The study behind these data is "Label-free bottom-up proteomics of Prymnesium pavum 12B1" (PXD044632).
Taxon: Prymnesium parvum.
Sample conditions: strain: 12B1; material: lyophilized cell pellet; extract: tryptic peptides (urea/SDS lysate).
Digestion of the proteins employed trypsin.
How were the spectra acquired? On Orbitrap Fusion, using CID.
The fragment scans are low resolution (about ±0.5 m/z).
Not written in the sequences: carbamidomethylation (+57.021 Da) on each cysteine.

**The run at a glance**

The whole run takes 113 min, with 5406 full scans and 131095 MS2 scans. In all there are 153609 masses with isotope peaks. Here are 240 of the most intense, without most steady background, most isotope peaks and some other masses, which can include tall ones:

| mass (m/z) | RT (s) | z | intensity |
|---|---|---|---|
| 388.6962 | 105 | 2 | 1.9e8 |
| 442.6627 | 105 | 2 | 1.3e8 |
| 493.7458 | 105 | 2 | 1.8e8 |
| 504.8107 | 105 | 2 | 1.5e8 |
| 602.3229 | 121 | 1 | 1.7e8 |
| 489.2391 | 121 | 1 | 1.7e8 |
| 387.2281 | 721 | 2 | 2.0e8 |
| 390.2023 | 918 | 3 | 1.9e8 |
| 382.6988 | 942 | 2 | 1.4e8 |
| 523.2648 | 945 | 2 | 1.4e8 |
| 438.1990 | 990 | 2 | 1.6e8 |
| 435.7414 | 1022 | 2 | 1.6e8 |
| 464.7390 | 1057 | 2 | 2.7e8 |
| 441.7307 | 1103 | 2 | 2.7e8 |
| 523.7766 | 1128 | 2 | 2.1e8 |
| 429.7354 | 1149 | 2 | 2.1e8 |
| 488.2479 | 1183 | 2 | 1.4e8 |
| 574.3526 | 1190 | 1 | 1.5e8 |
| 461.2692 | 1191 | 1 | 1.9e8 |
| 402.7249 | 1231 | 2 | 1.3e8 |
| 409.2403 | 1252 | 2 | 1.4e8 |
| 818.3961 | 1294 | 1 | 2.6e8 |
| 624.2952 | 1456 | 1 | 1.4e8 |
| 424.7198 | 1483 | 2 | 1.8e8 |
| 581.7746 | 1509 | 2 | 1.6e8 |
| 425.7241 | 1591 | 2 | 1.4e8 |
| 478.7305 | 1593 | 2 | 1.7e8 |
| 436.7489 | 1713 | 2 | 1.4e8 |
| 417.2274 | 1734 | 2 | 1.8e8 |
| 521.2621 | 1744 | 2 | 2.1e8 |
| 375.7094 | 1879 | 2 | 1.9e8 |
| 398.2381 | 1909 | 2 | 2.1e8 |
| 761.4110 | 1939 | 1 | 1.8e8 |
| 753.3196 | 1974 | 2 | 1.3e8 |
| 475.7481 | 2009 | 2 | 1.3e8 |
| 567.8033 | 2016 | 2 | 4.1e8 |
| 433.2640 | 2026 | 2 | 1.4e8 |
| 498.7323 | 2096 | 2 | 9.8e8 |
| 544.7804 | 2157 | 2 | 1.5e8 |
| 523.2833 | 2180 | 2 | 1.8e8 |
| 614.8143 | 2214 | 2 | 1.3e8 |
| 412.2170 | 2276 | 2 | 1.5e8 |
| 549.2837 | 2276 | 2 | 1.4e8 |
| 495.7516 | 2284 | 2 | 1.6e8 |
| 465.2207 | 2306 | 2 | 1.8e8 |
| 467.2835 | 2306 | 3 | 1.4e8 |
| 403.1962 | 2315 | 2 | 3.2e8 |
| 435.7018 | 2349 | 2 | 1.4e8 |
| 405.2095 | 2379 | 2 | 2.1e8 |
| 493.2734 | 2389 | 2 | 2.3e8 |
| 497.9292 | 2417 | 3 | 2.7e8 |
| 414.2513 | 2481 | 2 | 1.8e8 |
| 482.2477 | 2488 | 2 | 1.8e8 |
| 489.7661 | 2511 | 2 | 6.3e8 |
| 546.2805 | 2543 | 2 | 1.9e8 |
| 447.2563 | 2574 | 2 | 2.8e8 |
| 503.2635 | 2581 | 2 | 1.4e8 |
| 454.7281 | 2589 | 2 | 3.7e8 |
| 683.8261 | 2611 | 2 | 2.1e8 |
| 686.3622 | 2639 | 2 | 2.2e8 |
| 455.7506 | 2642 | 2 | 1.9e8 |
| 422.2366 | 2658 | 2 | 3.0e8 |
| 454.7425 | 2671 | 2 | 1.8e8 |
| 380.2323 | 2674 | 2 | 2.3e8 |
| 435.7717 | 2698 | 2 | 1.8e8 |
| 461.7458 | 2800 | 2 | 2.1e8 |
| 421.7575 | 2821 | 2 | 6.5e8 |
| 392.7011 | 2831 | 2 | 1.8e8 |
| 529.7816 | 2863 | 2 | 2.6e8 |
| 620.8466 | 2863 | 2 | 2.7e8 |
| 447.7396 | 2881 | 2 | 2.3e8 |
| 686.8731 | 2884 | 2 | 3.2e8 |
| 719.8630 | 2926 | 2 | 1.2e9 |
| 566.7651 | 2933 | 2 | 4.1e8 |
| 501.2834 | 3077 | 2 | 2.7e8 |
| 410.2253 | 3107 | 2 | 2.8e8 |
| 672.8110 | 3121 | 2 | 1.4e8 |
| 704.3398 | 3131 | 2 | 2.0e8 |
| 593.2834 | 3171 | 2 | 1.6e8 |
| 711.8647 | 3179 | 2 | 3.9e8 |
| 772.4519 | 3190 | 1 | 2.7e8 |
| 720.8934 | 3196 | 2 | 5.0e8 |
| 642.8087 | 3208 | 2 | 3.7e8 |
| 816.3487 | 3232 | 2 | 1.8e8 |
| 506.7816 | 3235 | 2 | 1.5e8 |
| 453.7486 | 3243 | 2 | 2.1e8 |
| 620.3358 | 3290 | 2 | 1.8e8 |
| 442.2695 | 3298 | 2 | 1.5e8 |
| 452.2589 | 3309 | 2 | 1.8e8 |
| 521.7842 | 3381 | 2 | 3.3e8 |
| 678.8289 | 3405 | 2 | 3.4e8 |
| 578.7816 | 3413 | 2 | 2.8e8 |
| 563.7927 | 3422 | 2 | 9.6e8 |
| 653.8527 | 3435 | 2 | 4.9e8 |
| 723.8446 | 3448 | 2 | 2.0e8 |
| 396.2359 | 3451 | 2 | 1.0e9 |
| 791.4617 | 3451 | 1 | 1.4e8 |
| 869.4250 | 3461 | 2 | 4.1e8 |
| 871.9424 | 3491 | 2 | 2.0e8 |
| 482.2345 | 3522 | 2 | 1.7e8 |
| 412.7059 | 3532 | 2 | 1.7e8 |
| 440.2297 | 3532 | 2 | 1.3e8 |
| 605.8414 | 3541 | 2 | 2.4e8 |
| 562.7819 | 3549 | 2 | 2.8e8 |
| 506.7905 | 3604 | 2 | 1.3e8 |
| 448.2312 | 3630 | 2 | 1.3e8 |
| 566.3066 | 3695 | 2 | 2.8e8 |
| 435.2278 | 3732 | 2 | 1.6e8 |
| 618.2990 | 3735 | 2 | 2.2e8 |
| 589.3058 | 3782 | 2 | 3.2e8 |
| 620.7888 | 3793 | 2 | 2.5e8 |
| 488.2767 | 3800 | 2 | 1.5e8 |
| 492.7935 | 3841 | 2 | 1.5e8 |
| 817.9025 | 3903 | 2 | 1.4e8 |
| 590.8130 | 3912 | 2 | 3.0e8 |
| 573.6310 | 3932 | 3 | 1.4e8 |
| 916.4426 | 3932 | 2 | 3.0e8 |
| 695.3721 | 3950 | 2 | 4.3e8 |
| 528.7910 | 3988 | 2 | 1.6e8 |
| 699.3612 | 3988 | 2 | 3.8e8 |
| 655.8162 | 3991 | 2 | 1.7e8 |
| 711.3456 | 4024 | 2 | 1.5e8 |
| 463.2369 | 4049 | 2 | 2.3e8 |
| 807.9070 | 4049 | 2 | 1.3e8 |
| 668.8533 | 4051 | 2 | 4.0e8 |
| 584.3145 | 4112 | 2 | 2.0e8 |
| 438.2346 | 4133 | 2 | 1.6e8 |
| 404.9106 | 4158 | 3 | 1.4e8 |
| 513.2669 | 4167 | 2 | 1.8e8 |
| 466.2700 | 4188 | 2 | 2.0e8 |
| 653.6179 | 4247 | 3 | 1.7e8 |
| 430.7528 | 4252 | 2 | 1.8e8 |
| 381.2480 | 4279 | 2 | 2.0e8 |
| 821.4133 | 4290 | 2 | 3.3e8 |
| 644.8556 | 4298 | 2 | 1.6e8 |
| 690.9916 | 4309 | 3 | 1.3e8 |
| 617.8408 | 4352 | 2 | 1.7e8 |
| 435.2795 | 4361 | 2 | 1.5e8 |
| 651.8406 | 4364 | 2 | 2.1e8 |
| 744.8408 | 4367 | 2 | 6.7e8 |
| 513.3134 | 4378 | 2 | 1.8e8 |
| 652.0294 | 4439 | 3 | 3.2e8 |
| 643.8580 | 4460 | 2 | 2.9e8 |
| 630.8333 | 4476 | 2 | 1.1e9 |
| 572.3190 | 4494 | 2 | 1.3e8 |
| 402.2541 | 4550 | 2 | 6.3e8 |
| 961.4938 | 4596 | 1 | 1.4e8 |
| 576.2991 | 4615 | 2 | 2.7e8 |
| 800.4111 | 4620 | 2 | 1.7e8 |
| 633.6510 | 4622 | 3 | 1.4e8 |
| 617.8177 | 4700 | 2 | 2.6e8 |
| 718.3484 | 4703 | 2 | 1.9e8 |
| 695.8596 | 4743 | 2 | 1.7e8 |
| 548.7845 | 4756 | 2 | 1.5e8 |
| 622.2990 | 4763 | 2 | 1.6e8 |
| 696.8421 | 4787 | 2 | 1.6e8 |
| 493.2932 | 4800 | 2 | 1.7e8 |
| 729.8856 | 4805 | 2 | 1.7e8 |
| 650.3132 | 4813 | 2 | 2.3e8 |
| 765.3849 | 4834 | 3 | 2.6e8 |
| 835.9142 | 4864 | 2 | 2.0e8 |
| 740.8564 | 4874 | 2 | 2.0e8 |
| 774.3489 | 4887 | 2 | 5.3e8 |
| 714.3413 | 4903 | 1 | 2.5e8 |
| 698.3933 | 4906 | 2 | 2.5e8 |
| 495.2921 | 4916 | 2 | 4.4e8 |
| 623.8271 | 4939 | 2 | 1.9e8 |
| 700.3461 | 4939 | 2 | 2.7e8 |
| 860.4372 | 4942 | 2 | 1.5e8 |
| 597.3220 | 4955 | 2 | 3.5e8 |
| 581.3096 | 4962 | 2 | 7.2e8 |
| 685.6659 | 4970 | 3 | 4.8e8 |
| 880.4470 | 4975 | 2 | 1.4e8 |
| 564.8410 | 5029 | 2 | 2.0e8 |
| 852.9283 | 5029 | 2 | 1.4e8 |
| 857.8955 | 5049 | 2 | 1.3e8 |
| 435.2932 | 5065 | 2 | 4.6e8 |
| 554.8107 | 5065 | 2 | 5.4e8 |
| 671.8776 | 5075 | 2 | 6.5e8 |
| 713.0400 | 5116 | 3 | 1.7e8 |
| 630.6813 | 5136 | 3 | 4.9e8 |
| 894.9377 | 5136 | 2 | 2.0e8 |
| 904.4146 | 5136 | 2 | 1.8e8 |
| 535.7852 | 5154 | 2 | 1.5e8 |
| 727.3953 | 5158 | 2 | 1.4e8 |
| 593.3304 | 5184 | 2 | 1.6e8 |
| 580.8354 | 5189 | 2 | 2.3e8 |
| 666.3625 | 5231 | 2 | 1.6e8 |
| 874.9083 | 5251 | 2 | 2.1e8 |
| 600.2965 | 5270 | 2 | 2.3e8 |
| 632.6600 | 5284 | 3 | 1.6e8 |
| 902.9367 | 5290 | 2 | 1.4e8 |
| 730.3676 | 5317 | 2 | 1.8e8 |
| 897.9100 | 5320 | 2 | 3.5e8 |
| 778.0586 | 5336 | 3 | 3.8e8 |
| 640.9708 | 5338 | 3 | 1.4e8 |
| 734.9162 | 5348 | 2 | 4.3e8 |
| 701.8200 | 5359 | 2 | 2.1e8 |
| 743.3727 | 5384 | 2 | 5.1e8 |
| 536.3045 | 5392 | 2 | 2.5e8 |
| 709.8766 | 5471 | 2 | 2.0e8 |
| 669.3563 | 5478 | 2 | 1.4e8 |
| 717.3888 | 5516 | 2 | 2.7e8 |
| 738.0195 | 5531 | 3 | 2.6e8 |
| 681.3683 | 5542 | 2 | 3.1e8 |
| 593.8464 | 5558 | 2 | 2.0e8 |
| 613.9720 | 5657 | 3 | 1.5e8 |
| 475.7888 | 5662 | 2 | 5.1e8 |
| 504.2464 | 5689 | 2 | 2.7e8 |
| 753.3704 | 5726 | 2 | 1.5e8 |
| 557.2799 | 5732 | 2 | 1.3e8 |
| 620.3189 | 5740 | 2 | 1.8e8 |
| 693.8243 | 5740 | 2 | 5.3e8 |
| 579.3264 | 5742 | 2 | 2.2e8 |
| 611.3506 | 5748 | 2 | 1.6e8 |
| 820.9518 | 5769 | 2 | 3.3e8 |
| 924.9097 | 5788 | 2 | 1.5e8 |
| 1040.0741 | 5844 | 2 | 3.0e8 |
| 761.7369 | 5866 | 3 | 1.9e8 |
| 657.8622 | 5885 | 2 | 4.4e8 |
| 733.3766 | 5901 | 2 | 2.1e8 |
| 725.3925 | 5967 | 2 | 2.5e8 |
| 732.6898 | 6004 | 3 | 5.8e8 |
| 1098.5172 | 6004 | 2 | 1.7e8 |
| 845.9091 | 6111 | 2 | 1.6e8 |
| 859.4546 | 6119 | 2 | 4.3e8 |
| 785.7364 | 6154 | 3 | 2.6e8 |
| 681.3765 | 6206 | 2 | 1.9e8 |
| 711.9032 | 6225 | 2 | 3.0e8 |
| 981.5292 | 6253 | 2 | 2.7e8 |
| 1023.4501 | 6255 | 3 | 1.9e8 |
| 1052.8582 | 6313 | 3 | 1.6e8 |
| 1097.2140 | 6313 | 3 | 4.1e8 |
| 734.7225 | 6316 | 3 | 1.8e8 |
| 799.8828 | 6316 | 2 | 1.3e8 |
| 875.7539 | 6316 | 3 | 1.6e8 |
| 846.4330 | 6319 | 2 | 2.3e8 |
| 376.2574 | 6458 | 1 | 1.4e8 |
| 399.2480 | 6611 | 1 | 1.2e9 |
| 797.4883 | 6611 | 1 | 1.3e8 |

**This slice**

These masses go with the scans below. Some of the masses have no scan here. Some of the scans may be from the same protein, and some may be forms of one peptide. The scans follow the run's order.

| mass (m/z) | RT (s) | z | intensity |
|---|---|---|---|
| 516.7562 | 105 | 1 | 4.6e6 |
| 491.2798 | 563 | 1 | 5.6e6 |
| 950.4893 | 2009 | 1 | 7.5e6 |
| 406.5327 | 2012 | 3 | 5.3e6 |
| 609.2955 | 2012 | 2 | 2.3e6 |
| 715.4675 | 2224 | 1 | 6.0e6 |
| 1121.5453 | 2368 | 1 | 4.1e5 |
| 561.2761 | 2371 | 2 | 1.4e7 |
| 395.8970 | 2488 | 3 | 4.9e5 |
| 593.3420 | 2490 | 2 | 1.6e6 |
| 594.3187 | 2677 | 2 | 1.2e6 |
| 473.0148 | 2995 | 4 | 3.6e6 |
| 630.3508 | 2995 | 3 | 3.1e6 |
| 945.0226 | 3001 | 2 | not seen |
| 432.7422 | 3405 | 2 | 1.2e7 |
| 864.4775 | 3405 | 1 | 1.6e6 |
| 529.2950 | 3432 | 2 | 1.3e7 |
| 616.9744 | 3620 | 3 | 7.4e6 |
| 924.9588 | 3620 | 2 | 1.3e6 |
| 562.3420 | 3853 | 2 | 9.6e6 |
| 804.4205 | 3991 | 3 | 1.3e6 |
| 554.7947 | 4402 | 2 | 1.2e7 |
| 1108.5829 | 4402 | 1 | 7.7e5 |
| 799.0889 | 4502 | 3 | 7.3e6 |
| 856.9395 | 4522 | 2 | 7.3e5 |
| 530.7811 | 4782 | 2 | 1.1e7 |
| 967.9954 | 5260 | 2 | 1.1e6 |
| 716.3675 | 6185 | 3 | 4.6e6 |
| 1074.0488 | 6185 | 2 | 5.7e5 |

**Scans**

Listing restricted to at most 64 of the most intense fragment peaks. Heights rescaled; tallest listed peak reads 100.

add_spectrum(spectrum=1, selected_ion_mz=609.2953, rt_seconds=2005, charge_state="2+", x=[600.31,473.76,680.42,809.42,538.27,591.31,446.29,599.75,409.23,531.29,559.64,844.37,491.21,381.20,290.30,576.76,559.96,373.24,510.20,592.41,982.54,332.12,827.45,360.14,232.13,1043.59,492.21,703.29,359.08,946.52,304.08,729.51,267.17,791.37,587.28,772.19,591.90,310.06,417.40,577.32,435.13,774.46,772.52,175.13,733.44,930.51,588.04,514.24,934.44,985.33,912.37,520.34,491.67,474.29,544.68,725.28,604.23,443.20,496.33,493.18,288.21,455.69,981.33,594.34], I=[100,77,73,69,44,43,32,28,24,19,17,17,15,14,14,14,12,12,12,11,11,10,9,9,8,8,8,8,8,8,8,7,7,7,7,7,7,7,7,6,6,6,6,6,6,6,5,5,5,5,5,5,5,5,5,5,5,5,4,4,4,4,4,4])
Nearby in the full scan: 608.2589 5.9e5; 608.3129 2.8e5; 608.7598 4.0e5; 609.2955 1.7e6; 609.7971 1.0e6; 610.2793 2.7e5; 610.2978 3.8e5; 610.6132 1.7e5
Marked peaks: 175.13 [y1]; 288.21 [y2]; 446.29 [y4]; 680.42 [y6]; 809.42 [y7]; 946.52 [y8]; 473.76 [y8++]; 531.29 [y9++]; 559.96 [y10++]; 409.23 [b4]; 538.27 [b5]; 930.51 [b9]; 1043.59 [b10]; 791.37 [y7-H2O]; 520.34 [b5-H2O]; 591.31 [b6-H2O]; 912.37 [b9-H2O]; 381.20 [a4]; 600.31 [precursor-H2O++]
Candidate: VGDHEAYSALR, 0.99

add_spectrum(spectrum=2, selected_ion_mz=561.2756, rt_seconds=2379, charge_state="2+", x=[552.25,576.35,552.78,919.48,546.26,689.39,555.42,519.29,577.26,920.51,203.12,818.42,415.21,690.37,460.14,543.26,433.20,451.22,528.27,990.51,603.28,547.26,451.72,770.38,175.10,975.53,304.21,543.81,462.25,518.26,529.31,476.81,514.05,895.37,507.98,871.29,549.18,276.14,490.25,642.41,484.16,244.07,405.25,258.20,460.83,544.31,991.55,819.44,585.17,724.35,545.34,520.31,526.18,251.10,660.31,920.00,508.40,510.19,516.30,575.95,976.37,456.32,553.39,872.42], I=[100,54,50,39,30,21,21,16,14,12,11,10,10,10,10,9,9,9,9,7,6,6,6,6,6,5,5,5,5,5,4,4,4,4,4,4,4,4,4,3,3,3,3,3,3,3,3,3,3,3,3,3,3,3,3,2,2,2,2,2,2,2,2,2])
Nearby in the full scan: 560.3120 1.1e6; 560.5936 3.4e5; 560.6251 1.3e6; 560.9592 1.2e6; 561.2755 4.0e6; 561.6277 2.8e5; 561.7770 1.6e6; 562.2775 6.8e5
Marked peaks: 462.25 [y4]; 519.29 [y5]; 576.35 [y6]; 689.39 [y7]; 818.42 [y8]; 919.48 [y9]; 460.14 [y9++]; 990.51 [y10]; 203.12 [b2]; 304.21 [b3]; 433.20 [b4]; 546.26 [b5]; 603.28 [b6]; 660.31 [b7]; 975.53 [b10]; 258.20 [y2-H2O]; 451.22 [y9-H2O++]; 415.21 [b4-H2O]; 528.27 [b5-H2O]; 175.10 [a2]; 405.25 [a4]; 518.26 [a5]; 552.25 [precursor-H2O++]; 520.31 [y5 iso1]; 547.26 [b5 iso1]; 577.26 [y6 iso1]; 690.37 [y7 iso1]; 819.44 [y8 iso1]; 976.37 [b10 iso1]; 991.55 [y10 iso1]
Candidate: MATELGGSVEK, 0.99

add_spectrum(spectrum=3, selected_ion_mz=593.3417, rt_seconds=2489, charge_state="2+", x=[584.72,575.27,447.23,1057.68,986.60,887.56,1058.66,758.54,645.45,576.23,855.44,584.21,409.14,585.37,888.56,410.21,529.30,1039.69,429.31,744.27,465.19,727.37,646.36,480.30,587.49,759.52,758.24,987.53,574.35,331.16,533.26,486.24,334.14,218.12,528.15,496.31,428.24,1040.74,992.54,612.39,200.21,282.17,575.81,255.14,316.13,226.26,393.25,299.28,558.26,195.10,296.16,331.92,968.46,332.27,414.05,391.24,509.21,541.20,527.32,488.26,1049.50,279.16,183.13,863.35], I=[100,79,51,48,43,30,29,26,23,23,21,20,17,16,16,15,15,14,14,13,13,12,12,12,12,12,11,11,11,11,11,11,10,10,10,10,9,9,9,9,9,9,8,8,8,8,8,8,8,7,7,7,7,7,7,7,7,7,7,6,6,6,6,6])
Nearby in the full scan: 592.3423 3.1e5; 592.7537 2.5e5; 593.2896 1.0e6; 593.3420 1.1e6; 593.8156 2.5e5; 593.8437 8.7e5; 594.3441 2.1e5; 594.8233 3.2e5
Marked peaks: 218.12 [y2]; 574.35 [y5]; 645.45 [y6]; 758.54 [y7]; 887.56 [y8]; 986.60 [y9]; 1057.68 [y10]; 529.30 [y10++]; 200.21 [b2]; 299.28 [b3]; 428.24 [b4]; 612.39 [b6]; 855.44 [b8]; 1039.69 [b10]; 183.13 [b2-NH3]; 282.17 [b3-NH3]; 584.72 [precursor-H2O++]; 646.36 [y6 iso1]; 759.52 [y7 iso1]; 888.56 [y8 iso1]; 987.53 [y9 iso1]; 1040.74 [b10 iso1]; 1058.66 [y10 iso1]
Candidate: KAVELANELAK, 0.99

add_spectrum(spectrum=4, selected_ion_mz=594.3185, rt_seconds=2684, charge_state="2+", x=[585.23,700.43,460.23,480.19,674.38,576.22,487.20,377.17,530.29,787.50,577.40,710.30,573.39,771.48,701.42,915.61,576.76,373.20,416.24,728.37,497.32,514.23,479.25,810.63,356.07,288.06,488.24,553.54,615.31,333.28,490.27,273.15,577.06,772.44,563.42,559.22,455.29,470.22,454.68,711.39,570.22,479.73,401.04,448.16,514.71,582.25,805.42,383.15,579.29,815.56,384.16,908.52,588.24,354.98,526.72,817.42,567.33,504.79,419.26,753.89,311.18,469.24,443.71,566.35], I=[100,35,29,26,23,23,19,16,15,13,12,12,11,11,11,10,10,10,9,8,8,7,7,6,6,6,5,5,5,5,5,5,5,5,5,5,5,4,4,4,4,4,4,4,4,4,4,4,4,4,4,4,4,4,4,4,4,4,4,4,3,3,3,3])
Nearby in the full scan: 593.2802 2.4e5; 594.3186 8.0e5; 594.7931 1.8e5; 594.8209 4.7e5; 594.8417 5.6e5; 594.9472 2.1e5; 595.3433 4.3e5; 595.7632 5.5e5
Marked peaks: 373.20 [y3]; 460.23 [y4]; 573.39 [y5]; 674.38 [y6]; 787.50 [y7]; 915.61 [y9]; 273.15 [b3]; 514.23 [b6]; 615.31 [b7]; 728.37 [b8]; 815.56 [b9]; 383.15 [b5-H2O]; 497.32 [b6-NH3]; 710.30 [b8-H2O]; 700.43 [a8]; 585.23 [precursor-H2O++]
Candidate: NGTGAITISPTR, 0.99

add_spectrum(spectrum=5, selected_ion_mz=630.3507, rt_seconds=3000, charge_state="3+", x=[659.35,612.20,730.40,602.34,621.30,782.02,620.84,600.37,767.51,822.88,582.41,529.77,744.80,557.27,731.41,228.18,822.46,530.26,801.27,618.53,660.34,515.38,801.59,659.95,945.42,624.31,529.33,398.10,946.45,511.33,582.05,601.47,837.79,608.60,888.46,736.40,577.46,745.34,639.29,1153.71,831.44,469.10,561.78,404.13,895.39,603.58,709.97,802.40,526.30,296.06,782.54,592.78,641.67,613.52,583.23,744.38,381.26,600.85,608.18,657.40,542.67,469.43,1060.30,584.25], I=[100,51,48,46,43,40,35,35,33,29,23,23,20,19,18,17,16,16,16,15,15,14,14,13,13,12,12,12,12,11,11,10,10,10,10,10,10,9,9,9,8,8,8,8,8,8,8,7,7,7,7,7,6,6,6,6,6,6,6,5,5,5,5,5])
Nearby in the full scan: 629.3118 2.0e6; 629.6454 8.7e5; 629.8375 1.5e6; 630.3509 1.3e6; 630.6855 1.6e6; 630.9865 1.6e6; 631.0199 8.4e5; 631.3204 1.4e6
Marked peaks: 557.27 [y5]; 767.51 [y7]; 1153.71 [y11]; 577.46 [y11++]; 641.67 [y12++]; 709.97 [y13++]; 782.02 [y15++]; 831.44 [y16++]; 888.46 [y17++]; 592.78 [y17+++]; 228.18 [b2]; 608.18 [b6]; 736.40 [b7]; 511.33 [b10++]; 561.78 [b11++]; 582.05 [b17+++]
Candidate: LNVGSHKPSTTPLPLAEK, 0.99

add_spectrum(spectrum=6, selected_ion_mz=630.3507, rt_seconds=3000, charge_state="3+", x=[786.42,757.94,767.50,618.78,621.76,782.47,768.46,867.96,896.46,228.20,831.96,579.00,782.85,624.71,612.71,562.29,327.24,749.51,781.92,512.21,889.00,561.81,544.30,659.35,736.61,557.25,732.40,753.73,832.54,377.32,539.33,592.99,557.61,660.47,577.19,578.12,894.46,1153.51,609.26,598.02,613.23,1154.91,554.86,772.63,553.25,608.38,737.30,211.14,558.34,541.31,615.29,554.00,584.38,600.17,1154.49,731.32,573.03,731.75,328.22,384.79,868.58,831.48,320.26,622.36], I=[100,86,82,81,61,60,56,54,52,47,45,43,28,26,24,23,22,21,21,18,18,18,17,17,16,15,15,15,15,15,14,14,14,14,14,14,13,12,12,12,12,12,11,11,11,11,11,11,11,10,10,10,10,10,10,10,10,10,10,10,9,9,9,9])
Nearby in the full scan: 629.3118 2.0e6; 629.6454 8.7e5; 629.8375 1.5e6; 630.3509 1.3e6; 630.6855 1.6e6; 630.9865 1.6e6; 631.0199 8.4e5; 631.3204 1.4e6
The same precursor as scan 5 and at about the same time. Shared peaks include that scan's b2, b6, b7, y5, y7, y11, y15++ and y17+++.
Marked peaks: 557.25 [y5]; 767.50 [y7]; 868.58 [y8]; 1153.51 [y11]; 753.73 [y14++]; 781.92 [y15++]; 831.96 [y16++]; 554.86 [y16+++]; 592.99 [y17+++]; 228.20 [b2]; 327.24 [b3]; 608.38 [b6]; 736.61 [b7]; 562.29 [b11++]; 749.51 [y7-H2O]; 211.14 [b2-NH3]; 624.71 [precursor-H2O+++]; 1154.49 [y11 iso1]
Candidate: LNVGSHKPSTTPLPLAEK, 0.90

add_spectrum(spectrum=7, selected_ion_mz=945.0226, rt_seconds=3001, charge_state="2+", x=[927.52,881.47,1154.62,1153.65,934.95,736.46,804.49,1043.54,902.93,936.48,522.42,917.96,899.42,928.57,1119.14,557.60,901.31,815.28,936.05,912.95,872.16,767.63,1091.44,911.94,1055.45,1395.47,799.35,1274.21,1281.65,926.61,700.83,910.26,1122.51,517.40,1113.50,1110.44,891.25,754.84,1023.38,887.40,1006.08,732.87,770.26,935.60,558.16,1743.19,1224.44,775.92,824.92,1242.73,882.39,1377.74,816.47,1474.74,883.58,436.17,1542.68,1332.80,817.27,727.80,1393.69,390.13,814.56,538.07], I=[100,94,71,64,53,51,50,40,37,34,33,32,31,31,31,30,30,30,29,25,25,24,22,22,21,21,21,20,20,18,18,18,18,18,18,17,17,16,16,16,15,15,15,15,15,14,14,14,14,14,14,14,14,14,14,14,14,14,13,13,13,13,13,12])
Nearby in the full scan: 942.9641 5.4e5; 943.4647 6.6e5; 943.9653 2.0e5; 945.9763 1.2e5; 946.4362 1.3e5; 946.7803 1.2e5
Same neutral mass as scan 5, in a different charge state and at about the same time. Shared peaks include scan 5's b7, y5, y7 and y11.
Marked peaks: 557.60 [y5]; 767.63 [y7]; 1153.65 [y11]; 1281.65 [y12]; 736.46 [b7]; 1122.51 [b11]; 1332.80 [b13]; 1743.19 [b17]; 872.16 [b17++]; 936.48 [precursor-H2O++]
Candidate: LNVGSHKPSTTPLPLAEK, 0.90

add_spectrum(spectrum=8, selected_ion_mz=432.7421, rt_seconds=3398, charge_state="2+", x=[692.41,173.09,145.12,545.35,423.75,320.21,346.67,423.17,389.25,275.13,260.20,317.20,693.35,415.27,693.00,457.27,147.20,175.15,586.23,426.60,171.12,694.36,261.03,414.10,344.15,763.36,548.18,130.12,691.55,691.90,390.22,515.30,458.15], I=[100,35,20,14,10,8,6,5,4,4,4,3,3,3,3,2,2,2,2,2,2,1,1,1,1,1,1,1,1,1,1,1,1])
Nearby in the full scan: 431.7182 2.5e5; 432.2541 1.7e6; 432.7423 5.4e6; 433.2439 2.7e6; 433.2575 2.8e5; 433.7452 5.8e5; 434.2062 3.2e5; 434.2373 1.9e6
Marked peaks: 317.20 [y3]; 545.35 [y5]; 692.41 [y6]; 346.67 [y6++]; 173.09 [b2]; 320.21 [b3]; 145.12 [a2]; 423.75 [precursor-H2O++]
Candidate: TAFIDAVK, 0.99

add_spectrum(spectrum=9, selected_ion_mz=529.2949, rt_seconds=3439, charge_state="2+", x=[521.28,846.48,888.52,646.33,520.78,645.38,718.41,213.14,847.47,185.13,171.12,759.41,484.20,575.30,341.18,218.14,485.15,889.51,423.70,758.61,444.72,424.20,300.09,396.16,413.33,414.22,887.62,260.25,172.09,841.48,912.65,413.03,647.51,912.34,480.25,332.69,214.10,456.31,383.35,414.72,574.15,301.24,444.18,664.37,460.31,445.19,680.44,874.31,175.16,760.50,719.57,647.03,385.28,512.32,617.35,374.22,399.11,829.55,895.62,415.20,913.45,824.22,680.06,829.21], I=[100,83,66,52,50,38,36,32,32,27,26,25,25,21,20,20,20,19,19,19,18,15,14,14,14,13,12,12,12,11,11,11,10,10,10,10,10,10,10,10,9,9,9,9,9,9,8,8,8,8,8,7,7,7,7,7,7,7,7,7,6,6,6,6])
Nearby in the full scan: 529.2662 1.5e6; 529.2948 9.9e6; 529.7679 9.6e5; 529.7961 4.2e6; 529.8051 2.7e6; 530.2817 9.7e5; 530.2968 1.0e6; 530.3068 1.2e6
Compared with scan 3, this peptide measures about 128.09 Da lighter. Recurring here: that scan's y2, y5, y6, y7 and y8. Shifted by that mass: scan 3's b3 to 171.12 (b2 here), b4 to 300.09 (b3 here), b6 to 484.20 (b5 here).
Marked peaks: 218.14 [y2]; 460.31 [y4]; 574.15 [y5]; 645.38 [y6]; 758.61 [y7]; 887.62 [y8]; 171.12 [b2]; 300.09 [b3]; 413.33 [b4]; 484.20 [b5]; 385.28 [a4]; 520.78 [precursor-H2O++]; 521.28 [precursor-NH3++]
Candidate: AVELANELAK, 0.99

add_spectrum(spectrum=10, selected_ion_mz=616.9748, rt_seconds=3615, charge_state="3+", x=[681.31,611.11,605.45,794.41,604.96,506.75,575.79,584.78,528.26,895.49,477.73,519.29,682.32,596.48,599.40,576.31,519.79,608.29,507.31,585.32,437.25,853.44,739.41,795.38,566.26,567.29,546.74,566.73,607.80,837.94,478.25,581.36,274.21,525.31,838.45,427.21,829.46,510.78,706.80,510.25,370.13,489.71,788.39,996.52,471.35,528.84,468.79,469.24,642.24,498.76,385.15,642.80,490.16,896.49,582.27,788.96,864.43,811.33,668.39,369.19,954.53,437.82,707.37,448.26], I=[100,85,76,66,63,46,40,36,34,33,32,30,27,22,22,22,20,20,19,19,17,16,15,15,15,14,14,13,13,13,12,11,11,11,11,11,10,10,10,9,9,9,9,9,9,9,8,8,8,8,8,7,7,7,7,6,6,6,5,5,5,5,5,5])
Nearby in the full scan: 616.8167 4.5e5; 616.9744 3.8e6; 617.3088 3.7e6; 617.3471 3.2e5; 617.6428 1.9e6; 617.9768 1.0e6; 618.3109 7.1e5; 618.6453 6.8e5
Marked peaks: 274.21 [y2]; 437.25 [y3]; 566.26 [y4]; 681.31 [y5]; 794.41 [y6]; 895.49 [y7]; 448.26 [y7++]; 996.52 [y8]; 498.76 [y8++]; 385.15 [b3]; 581.36 [b5]; 668.39 [b6]; 739.41 [b7]; 370.13 [b7++]; 853.44 [b8]; 427.21 [b8++]; 954.53 [b9]; 477.73 [b9++]; 528.26 [b10++]; 584.78 [b11++]; 642.24 [b12++]; 706.80 [b13++]; 788.39 [b14++]; 837.94 [b15++]; 468.79 [b9-H2O++]; 519.29 [b10-H2O++]; 575.79 [b11-H2O++]; 611.11 [precursor-H2O+++]; 682.32 [y5 iso1]; 795.38 [y6 iso1]; 896.49 [y7 iso1]
Candidate: NNRPVSANTTLDEYVR, 0.99

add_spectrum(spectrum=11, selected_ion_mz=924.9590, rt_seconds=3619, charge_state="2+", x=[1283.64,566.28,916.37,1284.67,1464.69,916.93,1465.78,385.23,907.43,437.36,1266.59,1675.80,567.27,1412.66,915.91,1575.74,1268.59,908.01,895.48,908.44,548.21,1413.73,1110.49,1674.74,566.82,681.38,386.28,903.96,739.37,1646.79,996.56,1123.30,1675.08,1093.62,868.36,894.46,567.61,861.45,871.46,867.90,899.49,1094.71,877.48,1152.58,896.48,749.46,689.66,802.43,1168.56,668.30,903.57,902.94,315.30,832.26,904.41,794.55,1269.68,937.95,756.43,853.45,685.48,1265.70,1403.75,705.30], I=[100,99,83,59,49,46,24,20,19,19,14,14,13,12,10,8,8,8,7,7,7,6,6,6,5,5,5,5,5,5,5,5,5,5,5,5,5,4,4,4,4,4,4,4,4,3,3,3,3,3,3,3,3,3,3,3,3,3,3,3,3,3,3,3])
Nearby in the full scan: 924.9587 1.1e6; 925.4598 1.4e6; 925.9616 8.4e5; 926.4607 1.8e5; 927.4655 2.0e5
The same neutral mass as scan 10, at another charge and at about the same time. Shared peaks include that scan's b6, b7, b8, y3, y4, y5, y7 and y8.
Marked peaks: 437.36 [y3]; 566.28 [y4]; 681.38 [y5]; 895.48 [y7]; 996.56 [y8]; 1110.49 [y9]; 1268.59 [y11]; 1464.69 [y13]; 867.90 [y15++]; 385.23 [b3]; 668.30 [b6]; 739.37 [b7]; 853.45 [b8]; 1168.56 [b11]; 1283.64 [b12]; 1412.66 [b13]; 1575.74 [b14]; 1674.74 [b15]; 548.21 [y4-H2O]; 877.48 [y7-H2O]; 1265.70 [b12-H2O]; 1266.59 [b12-NH3]; 1646.79 [a15]; 916.37 [precursor-H2O++]; 916.93 [precursor-NH3++]; 386.28 [b3 iso1]; 896.48 [y7 iso1]; 1269.68 [y11 iso1]; 1284.67 [b12 iso1]; 1413.73 [b13 iso1]; 1465.78 [y13 iso1]
Candidate: NNRPVSANTTLDEYVR, 0.99

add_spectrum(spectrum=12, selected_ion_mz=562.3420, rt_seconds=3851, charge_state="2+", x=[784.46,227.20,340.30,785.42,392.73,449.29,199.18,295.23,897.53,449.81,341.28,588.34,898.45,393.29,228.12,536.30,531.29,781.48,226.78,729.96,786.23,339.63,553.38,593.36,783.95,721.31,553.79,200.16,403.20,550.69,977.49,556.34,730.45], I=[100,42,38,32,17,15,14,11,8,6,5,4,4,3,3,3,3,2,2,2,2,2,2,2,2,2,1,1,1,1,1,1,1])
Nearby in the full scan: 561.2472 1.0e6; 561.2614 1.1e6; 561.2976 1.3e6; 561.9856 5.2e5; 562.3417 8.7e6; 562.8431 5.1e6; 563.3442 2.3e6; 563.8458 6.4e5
Marked peaks: 403.20 [y4]; 531.29 [y6]; 588.34 [y7]; 784.46 [y9]; 392.73 [y9++]; 897.53 [y10]; 449.29 [y10++]; 227.20 [b2]; 340.30 [b3]; 536.30 [b5]; 593.36 [b6]; 199.18 [a2]; 785.42 [y9 iso1]; 898.45 [y10 iso1]
Candidate: LLIPVGGAGAQK, 0.99

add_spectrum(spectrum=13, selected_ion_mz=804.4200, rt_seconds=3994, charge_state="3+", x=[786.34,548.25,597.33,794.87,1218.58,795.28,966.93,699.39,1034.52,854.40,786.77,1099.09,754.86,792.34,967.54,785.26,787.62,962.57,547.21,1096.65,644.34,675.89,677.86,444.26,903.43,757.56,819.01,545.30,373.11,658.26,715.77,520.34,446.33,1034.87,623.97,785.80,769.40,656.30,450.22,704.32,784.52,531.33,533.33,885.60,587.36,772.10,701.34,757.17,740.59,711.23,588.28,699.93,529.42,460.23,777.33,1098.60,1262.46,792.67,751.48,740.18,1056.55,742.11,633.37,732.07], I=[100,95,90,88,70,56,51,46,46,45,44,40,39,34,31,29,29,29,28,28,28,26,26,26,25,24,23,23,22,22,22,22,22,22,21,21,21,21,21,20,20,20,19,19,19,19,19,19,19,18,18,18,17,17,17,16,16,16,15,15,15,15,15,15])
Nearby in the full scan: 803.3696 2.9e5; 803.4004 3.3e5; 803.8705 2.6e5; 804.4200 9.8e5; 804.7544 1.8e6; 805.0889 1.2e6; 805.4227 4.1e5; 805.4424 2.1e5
Marked peaks: 446.33 [y4]; 545.30 [y5]; 644.34 [y6]; 757.56 [y7]; 885.60 [y9]; 1096.65 [y11]; 597.33 [y12++]; 633.37 [y13++]; 754.86 [y15++]; 854.40 [y17++]; 962.57 [y19++]; 1034.52 [y21++]; 1099.09 [y22++]; 704.32 [b7]; 903.43 [b9]; 1218.58 [b12]; 658.26 [b13++]; 792.34 [b16++]; 819.01 [y16++ or b17-H2O++]
Candidate: LTEGSSEAKPM(ox)APPNGAIVVGTIR, 0.99

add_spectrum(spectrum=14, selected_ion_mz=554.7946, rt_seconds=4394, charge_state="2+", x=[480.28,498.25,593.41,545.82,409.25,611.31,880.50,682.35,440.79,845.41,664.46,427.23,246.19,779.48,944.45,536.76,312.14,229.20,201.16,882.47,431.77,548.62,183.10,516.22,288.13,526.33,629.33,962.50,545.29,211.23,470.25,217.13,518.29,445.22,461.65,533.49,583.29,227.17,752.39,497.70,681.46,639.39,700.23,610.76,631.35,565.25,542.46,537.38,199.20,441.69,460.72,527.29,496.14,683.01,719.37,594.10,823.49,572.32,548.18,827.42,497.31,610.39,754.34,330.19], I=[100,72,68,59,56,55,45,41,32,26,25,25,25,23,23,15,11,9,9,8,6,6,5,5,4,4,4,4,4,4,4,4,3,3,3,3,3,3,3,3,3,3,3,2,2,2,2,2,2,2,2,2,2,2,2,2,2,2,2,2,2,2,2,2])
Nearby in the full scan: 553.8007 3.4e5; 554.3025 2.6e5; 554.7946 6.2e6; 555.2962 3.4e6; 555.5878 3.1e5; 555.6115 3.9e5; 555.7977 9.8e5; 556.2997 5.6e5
Marked peaks: 246.19 [y2]; 409.25 [y3]; 480.28 [y4]; 593.41 [y5]; 664.46 [y6]; 779.48 [y7]; 880.50 [y8]; 440.79 [y8++]; 330.19 [b3]; 445.22 [b4]; 516.22 [b5]; 629.33 [b6]; 700.23 [b7]; 211.23 [b2-H2O]; 312.14 [b3-H2O]; 427.23 [b4-H2O]; 498.25 [b5-H2O]; 611.31 [b6-H2O]; 682.35 [b7-H2O]; 845.41 [b8-H2O]; 944.45 [b9-H2O]; 201.16 [a2]; 229.20 [b2 or y2-NH3]; 545.82 [precursor-H2O++]
Candidate: EVTDALAYVK, 0.99

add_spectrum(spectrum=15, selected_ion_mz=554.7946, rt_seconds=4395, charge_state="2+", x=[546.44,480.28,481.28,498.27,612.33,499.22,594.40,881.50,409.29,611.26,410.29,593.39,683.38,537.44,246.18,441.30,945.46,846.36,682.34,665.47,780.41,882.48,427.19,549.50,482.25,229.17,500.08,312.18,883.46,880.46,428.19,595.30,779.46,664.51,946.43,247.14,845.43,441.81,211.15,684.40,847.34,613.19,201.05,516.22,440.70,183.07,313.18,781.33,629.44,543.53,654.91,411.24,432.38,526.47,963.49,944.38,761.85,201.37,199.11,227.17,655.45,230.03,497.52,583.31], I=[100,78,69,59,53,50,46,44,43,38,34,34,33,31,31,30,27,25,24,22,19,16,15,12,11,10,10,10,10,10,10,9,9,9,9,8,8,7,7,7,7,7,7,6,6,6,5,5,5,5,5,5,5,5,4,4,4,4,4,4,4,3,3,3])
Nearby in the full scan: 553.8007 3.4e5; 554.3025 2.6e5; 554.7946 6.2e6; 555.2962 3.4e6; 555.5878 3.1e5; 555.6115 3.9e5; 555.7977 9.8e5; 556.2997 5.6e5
Same precursor as scan 14 and at about the same time. The peaks in common include that scan's b6, y2, y3, y4, y5, y6, y7 and y8.
Marked peaks: 246.18 [y2]; 409.29 [y3]; 480.28 [y4]; 593.39 [y5]; 664.51 [y6]; 779.46 [y7]; 880.46 [y8]; 229.17 [b2]; 516.22 [b5]; 629.44 [b6]; 211.15 [b2-H2O]; 312.18 [b3-H2O]; 427.19 [b4-H2O]; 498.27 [b5-H2O]; 611.26 [b6-H2O]; 682.34 [b7-H2O]; 845.43 [b8-H2O]; 944.38 [b9-H2O]; 201.05 [a2]
Candidate: EVTDALAYVK, 0.99

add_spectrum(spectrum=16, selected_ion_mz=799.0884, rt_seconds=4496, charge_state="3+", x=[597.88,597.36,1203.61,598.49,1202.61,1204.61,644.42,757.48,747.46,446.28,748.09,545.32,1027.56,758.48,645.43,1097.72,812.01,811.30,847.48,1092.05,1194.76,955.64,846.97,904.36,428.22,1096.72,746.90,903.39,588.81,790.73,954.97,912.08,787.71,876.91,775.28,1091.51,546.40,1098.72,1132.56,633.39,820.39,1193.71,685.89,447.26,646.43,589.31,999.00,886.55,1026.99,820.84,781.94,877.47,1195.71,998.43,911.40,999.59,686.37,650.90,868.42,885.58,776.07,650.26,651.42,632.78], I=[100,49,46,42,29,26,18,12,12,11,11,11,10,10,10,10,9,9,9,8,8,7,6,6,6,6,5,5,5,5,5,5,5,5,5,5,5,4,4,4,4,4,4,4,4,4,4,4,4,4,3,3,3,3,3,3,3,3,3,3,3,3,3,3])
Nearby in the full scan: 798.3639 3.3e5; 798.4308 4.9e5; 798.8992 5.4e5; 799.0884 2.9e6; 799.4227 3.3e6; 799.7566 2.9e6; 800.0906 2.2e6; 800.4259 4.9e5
Against scan 13, this peptide measures about 15.99 Da lighter. Recurring here: scan 13's b9, y4, y5, y6, y7, y9, y11 and y12++. Moved by the same mass: scan 13's b12 to 1202.61.
Marked peaks: 446.28 [y4]; 545.32 [y5]; 644.42 [y6]; 757.48 [y7]; 885.58 [y9]; 1096.72 [y11]; 1193.71 [y12]; 597.36 [y12++]; 903.39 [b9]; 1202.61 [b12]; 447.26 [y4 iso1]; 546.40 [y5 iso1]
Candidate: LTEGSSEAKPMAPPNGAIVVGTIR, 0.99

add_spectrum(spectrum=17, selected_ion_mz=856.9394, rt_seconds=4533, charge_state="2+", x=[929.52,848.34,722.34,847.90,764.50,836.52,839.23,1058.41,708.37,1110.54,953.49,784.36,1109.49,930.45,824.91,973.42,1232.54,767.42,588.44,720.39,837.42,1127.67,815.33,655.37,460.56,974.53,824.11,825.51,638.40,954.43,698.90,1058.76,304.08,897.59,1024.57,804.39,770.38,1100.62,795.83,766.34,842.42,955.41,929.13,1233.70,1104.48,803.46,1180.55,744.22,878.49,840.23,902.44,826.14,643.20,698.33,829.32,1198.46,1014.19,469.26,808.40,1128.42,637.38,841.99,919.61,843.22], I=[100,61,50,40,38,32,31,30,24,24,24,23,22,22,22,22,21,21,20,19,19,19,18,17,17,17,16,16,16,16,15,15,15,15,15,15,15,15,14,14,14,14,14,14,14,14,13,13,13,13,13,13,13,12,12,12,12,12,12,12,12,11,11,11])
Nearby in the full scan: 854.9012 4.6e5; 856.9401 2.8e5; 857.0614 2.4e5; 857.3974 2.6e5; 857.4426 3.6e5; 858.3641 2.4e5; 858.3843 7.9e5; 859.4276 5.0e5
Marked peaks: 929.52 [y8]; 1058.41 [y9]; 469.26 [b5]; 655.37 [b7]; 784.36 [b8]; 1180.55 [b12]; 815.33 [y7-NH3]; 637.38 [b7-H2O]; 638.40 [b7-NH3]; 766.34 [b8-H2O]; 767.42 [b8-NH3]; 848.34 [precursor-H2O++]; 930.45 [y8 iso1]
Candidate: LGLANSVEPGLEEQTR, 0.90

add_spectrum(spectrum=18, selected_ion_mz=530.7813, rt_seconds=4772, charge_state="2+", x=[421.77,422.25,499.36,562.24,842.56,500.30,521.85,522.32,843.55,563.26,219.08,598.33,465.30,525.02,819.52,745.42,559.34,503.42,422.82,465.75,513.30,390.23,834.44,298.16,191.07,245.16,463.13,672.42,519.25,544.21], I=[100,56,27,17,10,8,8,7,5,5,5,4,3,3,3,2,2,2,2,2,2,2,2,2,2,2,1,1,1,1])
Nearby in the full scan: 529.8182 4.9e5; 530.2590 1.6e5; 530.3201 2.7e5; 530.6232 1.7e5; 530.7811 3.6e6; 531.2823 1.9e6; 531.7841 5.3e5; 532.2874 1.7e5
Marked peaks: 499.36 [y4]; 598.33 [y5]; 745.42 [y6]; 842.56 [y7]; 421.77 [y7++]; 465.30 [y8++]; 219.08 [b2]; 562.24 [b5]; 298.16 [b3-H2O]; 544.21 [b5-H2O]; 191.07 [a2]; 521.85 [precursor-H2O++]; 500.30 [y4 iso1]; 563.26 [b5 iso1]; 843.55 [y7 iso1]
Candidate: MSPFVPNLR, 0.99

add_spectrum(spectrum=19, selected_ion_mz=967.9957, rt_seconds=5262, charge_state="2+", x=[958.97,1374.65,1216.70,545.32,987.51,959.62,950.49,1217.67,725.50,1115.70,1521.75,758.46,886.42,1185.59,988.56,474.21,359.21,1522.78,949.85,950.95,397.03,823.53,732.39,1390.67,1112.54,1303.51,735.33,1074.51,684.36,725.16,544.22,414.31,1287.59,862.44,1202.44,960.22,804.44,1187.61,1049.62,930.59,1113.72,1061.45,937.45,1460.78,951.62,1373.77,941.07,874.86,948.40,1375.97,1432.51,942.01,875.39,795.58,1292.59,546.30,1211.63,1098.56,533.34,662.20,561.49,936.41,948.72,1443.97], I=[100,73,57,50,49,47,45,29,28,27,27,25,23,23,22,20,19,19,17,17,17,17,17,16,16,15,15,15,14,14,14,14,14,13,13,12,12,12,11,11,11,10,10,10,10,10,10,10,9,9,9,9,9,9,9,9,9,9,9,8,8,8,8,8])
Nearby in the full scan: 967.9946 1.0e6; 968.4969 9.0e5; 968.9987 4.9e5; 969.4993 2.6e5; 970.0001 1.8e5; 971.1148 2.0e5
Marked peaks: 359.21 [y3]; 474.21 [y4]; 545.32 [y5]; 758.46 [y7]; 886.42 [y8]; 987.51 [y9]; 1115.70 [y10]; 1216.70 [y11]; 1287.59 [y12]; 1374.65 [y13]; 1521.75 [y14]; 414.31 [b4]; 948.40 [b9]; 1049.62 [b10]; 1390.67 [b13]; 1098.56 [y10-NH3]; 544.22 [b5-NH3]; 533.34 [a5]; 958.97 [precursor-H2O++]; 546.30 [y5 iso1]; 988.56 [y9 iso1]; 1217.67 [y11 iso1]; 1522.78 [y14 iso1]
Candidate: QTALFSATQTQNVADLAR, 0.99

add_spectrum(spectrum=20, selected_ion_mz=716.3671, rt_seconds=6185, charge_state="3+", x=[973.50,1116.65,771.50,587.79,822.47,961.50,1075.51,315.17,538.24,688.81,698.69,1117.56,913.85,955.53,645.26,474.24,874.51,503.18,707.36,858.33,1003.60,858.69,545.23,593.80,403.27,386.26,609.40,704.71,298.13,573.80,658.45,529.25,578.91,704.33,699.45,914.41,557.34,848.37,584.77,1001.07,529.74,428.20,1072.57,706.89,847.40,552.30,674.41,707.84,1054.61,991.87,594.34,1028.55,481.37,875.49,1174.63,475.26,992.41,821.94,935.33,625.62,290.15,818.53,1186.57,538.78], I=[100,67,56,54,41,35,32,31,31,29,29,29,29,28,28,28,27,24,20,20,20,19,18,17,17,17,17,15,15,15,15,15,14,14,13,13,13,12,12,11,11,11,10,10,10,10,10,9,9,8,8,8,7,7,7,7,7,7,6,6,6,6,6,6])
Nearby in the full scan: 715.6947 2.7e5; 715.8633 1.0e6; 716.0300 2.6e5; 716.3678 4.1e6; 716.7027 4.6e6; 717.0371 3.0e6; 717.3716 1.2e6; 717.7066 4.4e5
Marked peaks: 474.24 [y4]; 545.23 [y5]; 674.41 [y6]; 771.50 [y7]; 386.26 [y7++]; 858.33 [y8]; 973.50 [y9]; 1072.57 [y10]; 1186.57 [y11]; 593.80 [y11++]; 706.89 [y13++]; 848.37 [b7]; 961.50 [b8]; 481.37 [b8++]; 1075.51 [b9]; 538.24 [b9++]; 1174.63 [b10]; 587.79 [b10++]; 645.26 [b11++]; 688.81 [b12++]; 1001.07 [b18++]; 529.25 [b9-H2O++]; 578.91 [b10-H2O++]; 475.26 [y4 iso1]
Candidate: ATYFHDLLNVDSPEATLIK, 0.99

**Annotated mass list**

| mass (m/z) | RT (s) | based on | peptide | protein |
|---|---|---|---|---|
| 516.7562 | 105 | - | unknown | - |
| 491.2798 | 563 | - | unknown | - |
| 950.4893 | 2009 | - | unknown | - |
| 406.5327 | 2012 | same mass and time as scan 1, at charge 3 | VGDHEAYSALR | Uncharacterized protein (A0AB34JZM0) |
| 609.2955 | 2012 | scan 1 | VGDHEAYSALR | Uncharacterized protein (A0AB34JZM0) |
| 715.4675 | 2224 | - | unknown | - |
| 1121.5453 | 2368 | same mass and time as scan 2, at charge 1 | MATELGGSVEK | Uncharacterized protein (A0AB34JZM0) |
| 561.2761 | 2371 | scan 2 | MATELGGSVEK | Uncharacterized protein (A0AB34JZM0) |
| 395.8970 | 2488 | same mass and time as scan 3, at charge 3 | KAVELANELAK | Uncharacterized protein (A0AB34JZM0) |
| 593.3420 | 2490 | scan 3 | KAVELANELAK | Uncharacterized protein (A0AB34JZM0) |
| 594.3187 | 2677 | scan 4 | NGTGAITISPTR | ATP-dependent RNA helicase (A0AB34JLN0) |
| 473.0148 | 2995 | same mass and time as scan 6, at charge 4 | LNVGSHKPSTTPLPLAEK | Uncharacterized protein (A0AB34JZM0) |
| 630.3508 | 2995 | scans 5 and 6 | LNVGSHKPSTTPLPLAEK | Uncharacterized protein (A0AB34JZM0) |
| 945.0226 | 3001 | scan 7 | LNVGSHKPSTTPLPLAEK | Uncharacterized protein (A0AB34JZM0) |
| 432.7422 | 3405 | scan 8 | TAFIDAVK | Uncharacterized protein (A0AB34JZM0) |
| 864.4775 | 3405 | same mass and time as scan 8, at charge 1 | TAFIDAVK | Uncharacterized protein (A0AB34JZM0) |
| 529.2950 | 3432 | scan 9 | AVELANELAK | Uncharacterized protein (A0AB34JZM0) |
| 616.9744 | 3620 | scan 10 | NNRPVSANTTLDEYVR | Uncharacterized protein (A0AB34JZM0) |
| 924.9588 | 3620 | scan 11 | NNRPVSANTTLDEYVR | Uncharacterized protein (A0AB34JZM0) |
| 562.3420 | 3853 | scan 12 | LLIPVGGAGAQK | Uncharacterized protein (A0AB34JZM0) |
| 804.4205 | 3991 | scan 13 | LTEGSSEAKPM(ox)APPNGAIVVGTIR | Uncharacterized protein (A0AB34JZM0) |
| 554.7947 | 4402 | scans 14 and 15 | EVTDALAYVK | Uncharacterized protein (A0AB34JZM0) |
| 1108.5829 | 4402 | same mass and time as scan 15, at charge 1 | EVTDALAYVK | Uncharacterized protein (A0AB34JZM0) |
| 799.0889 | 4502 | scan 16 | LTEGSSEAKPMAPPNGAIVVGTIR | Uncharacterized protein (A0AB34JZM0) |
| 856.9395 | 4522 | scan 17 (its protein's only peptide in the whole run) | LGLANSVEPGLEEQTR | Insulysin (A0AB34IX52) (rests on one peptide) |
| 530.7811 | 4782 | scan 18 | MSPFVPNLR | Uncharacterized protein (A0AB34JZM0) |
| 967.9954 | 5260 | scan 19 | QTALFSATQTQNVADLAR | ATP-dependent RNA helicase (A0AB34JLN0) |
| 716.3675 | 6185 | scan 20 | ATYFHDLLNVDSPEATLIK | Uncharacterized protein (A0AB34JZM0) |
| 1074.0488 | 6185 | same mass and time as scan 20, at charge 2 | ATYFHDLLNVDSPEATLIK | Uncharacterized protein (A0AB34JZM0) |

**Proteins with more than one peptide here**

- Scans 1, 2, 3, 5, 6, 7, 8, 9, 10, 11, 12, 13, 14, 15, 16, 18 and 20: 12 peptides of Uncharacterized protein (AB1Y20_009044, A0AB34JZM0). These scans cover residues 70-85, 103-129, 134-157, 179-197, 209-219, 350-361, 394-401, 478-488, 501-510 and 540-550 of its 552 residues.
- Scans 4 and 19: 2 peptides of ATP-dependent RNA helicase (AB1Y20_017821, A0AB34JLN0). These scans cover residues 169-180 and 279-296 of its 589 residues.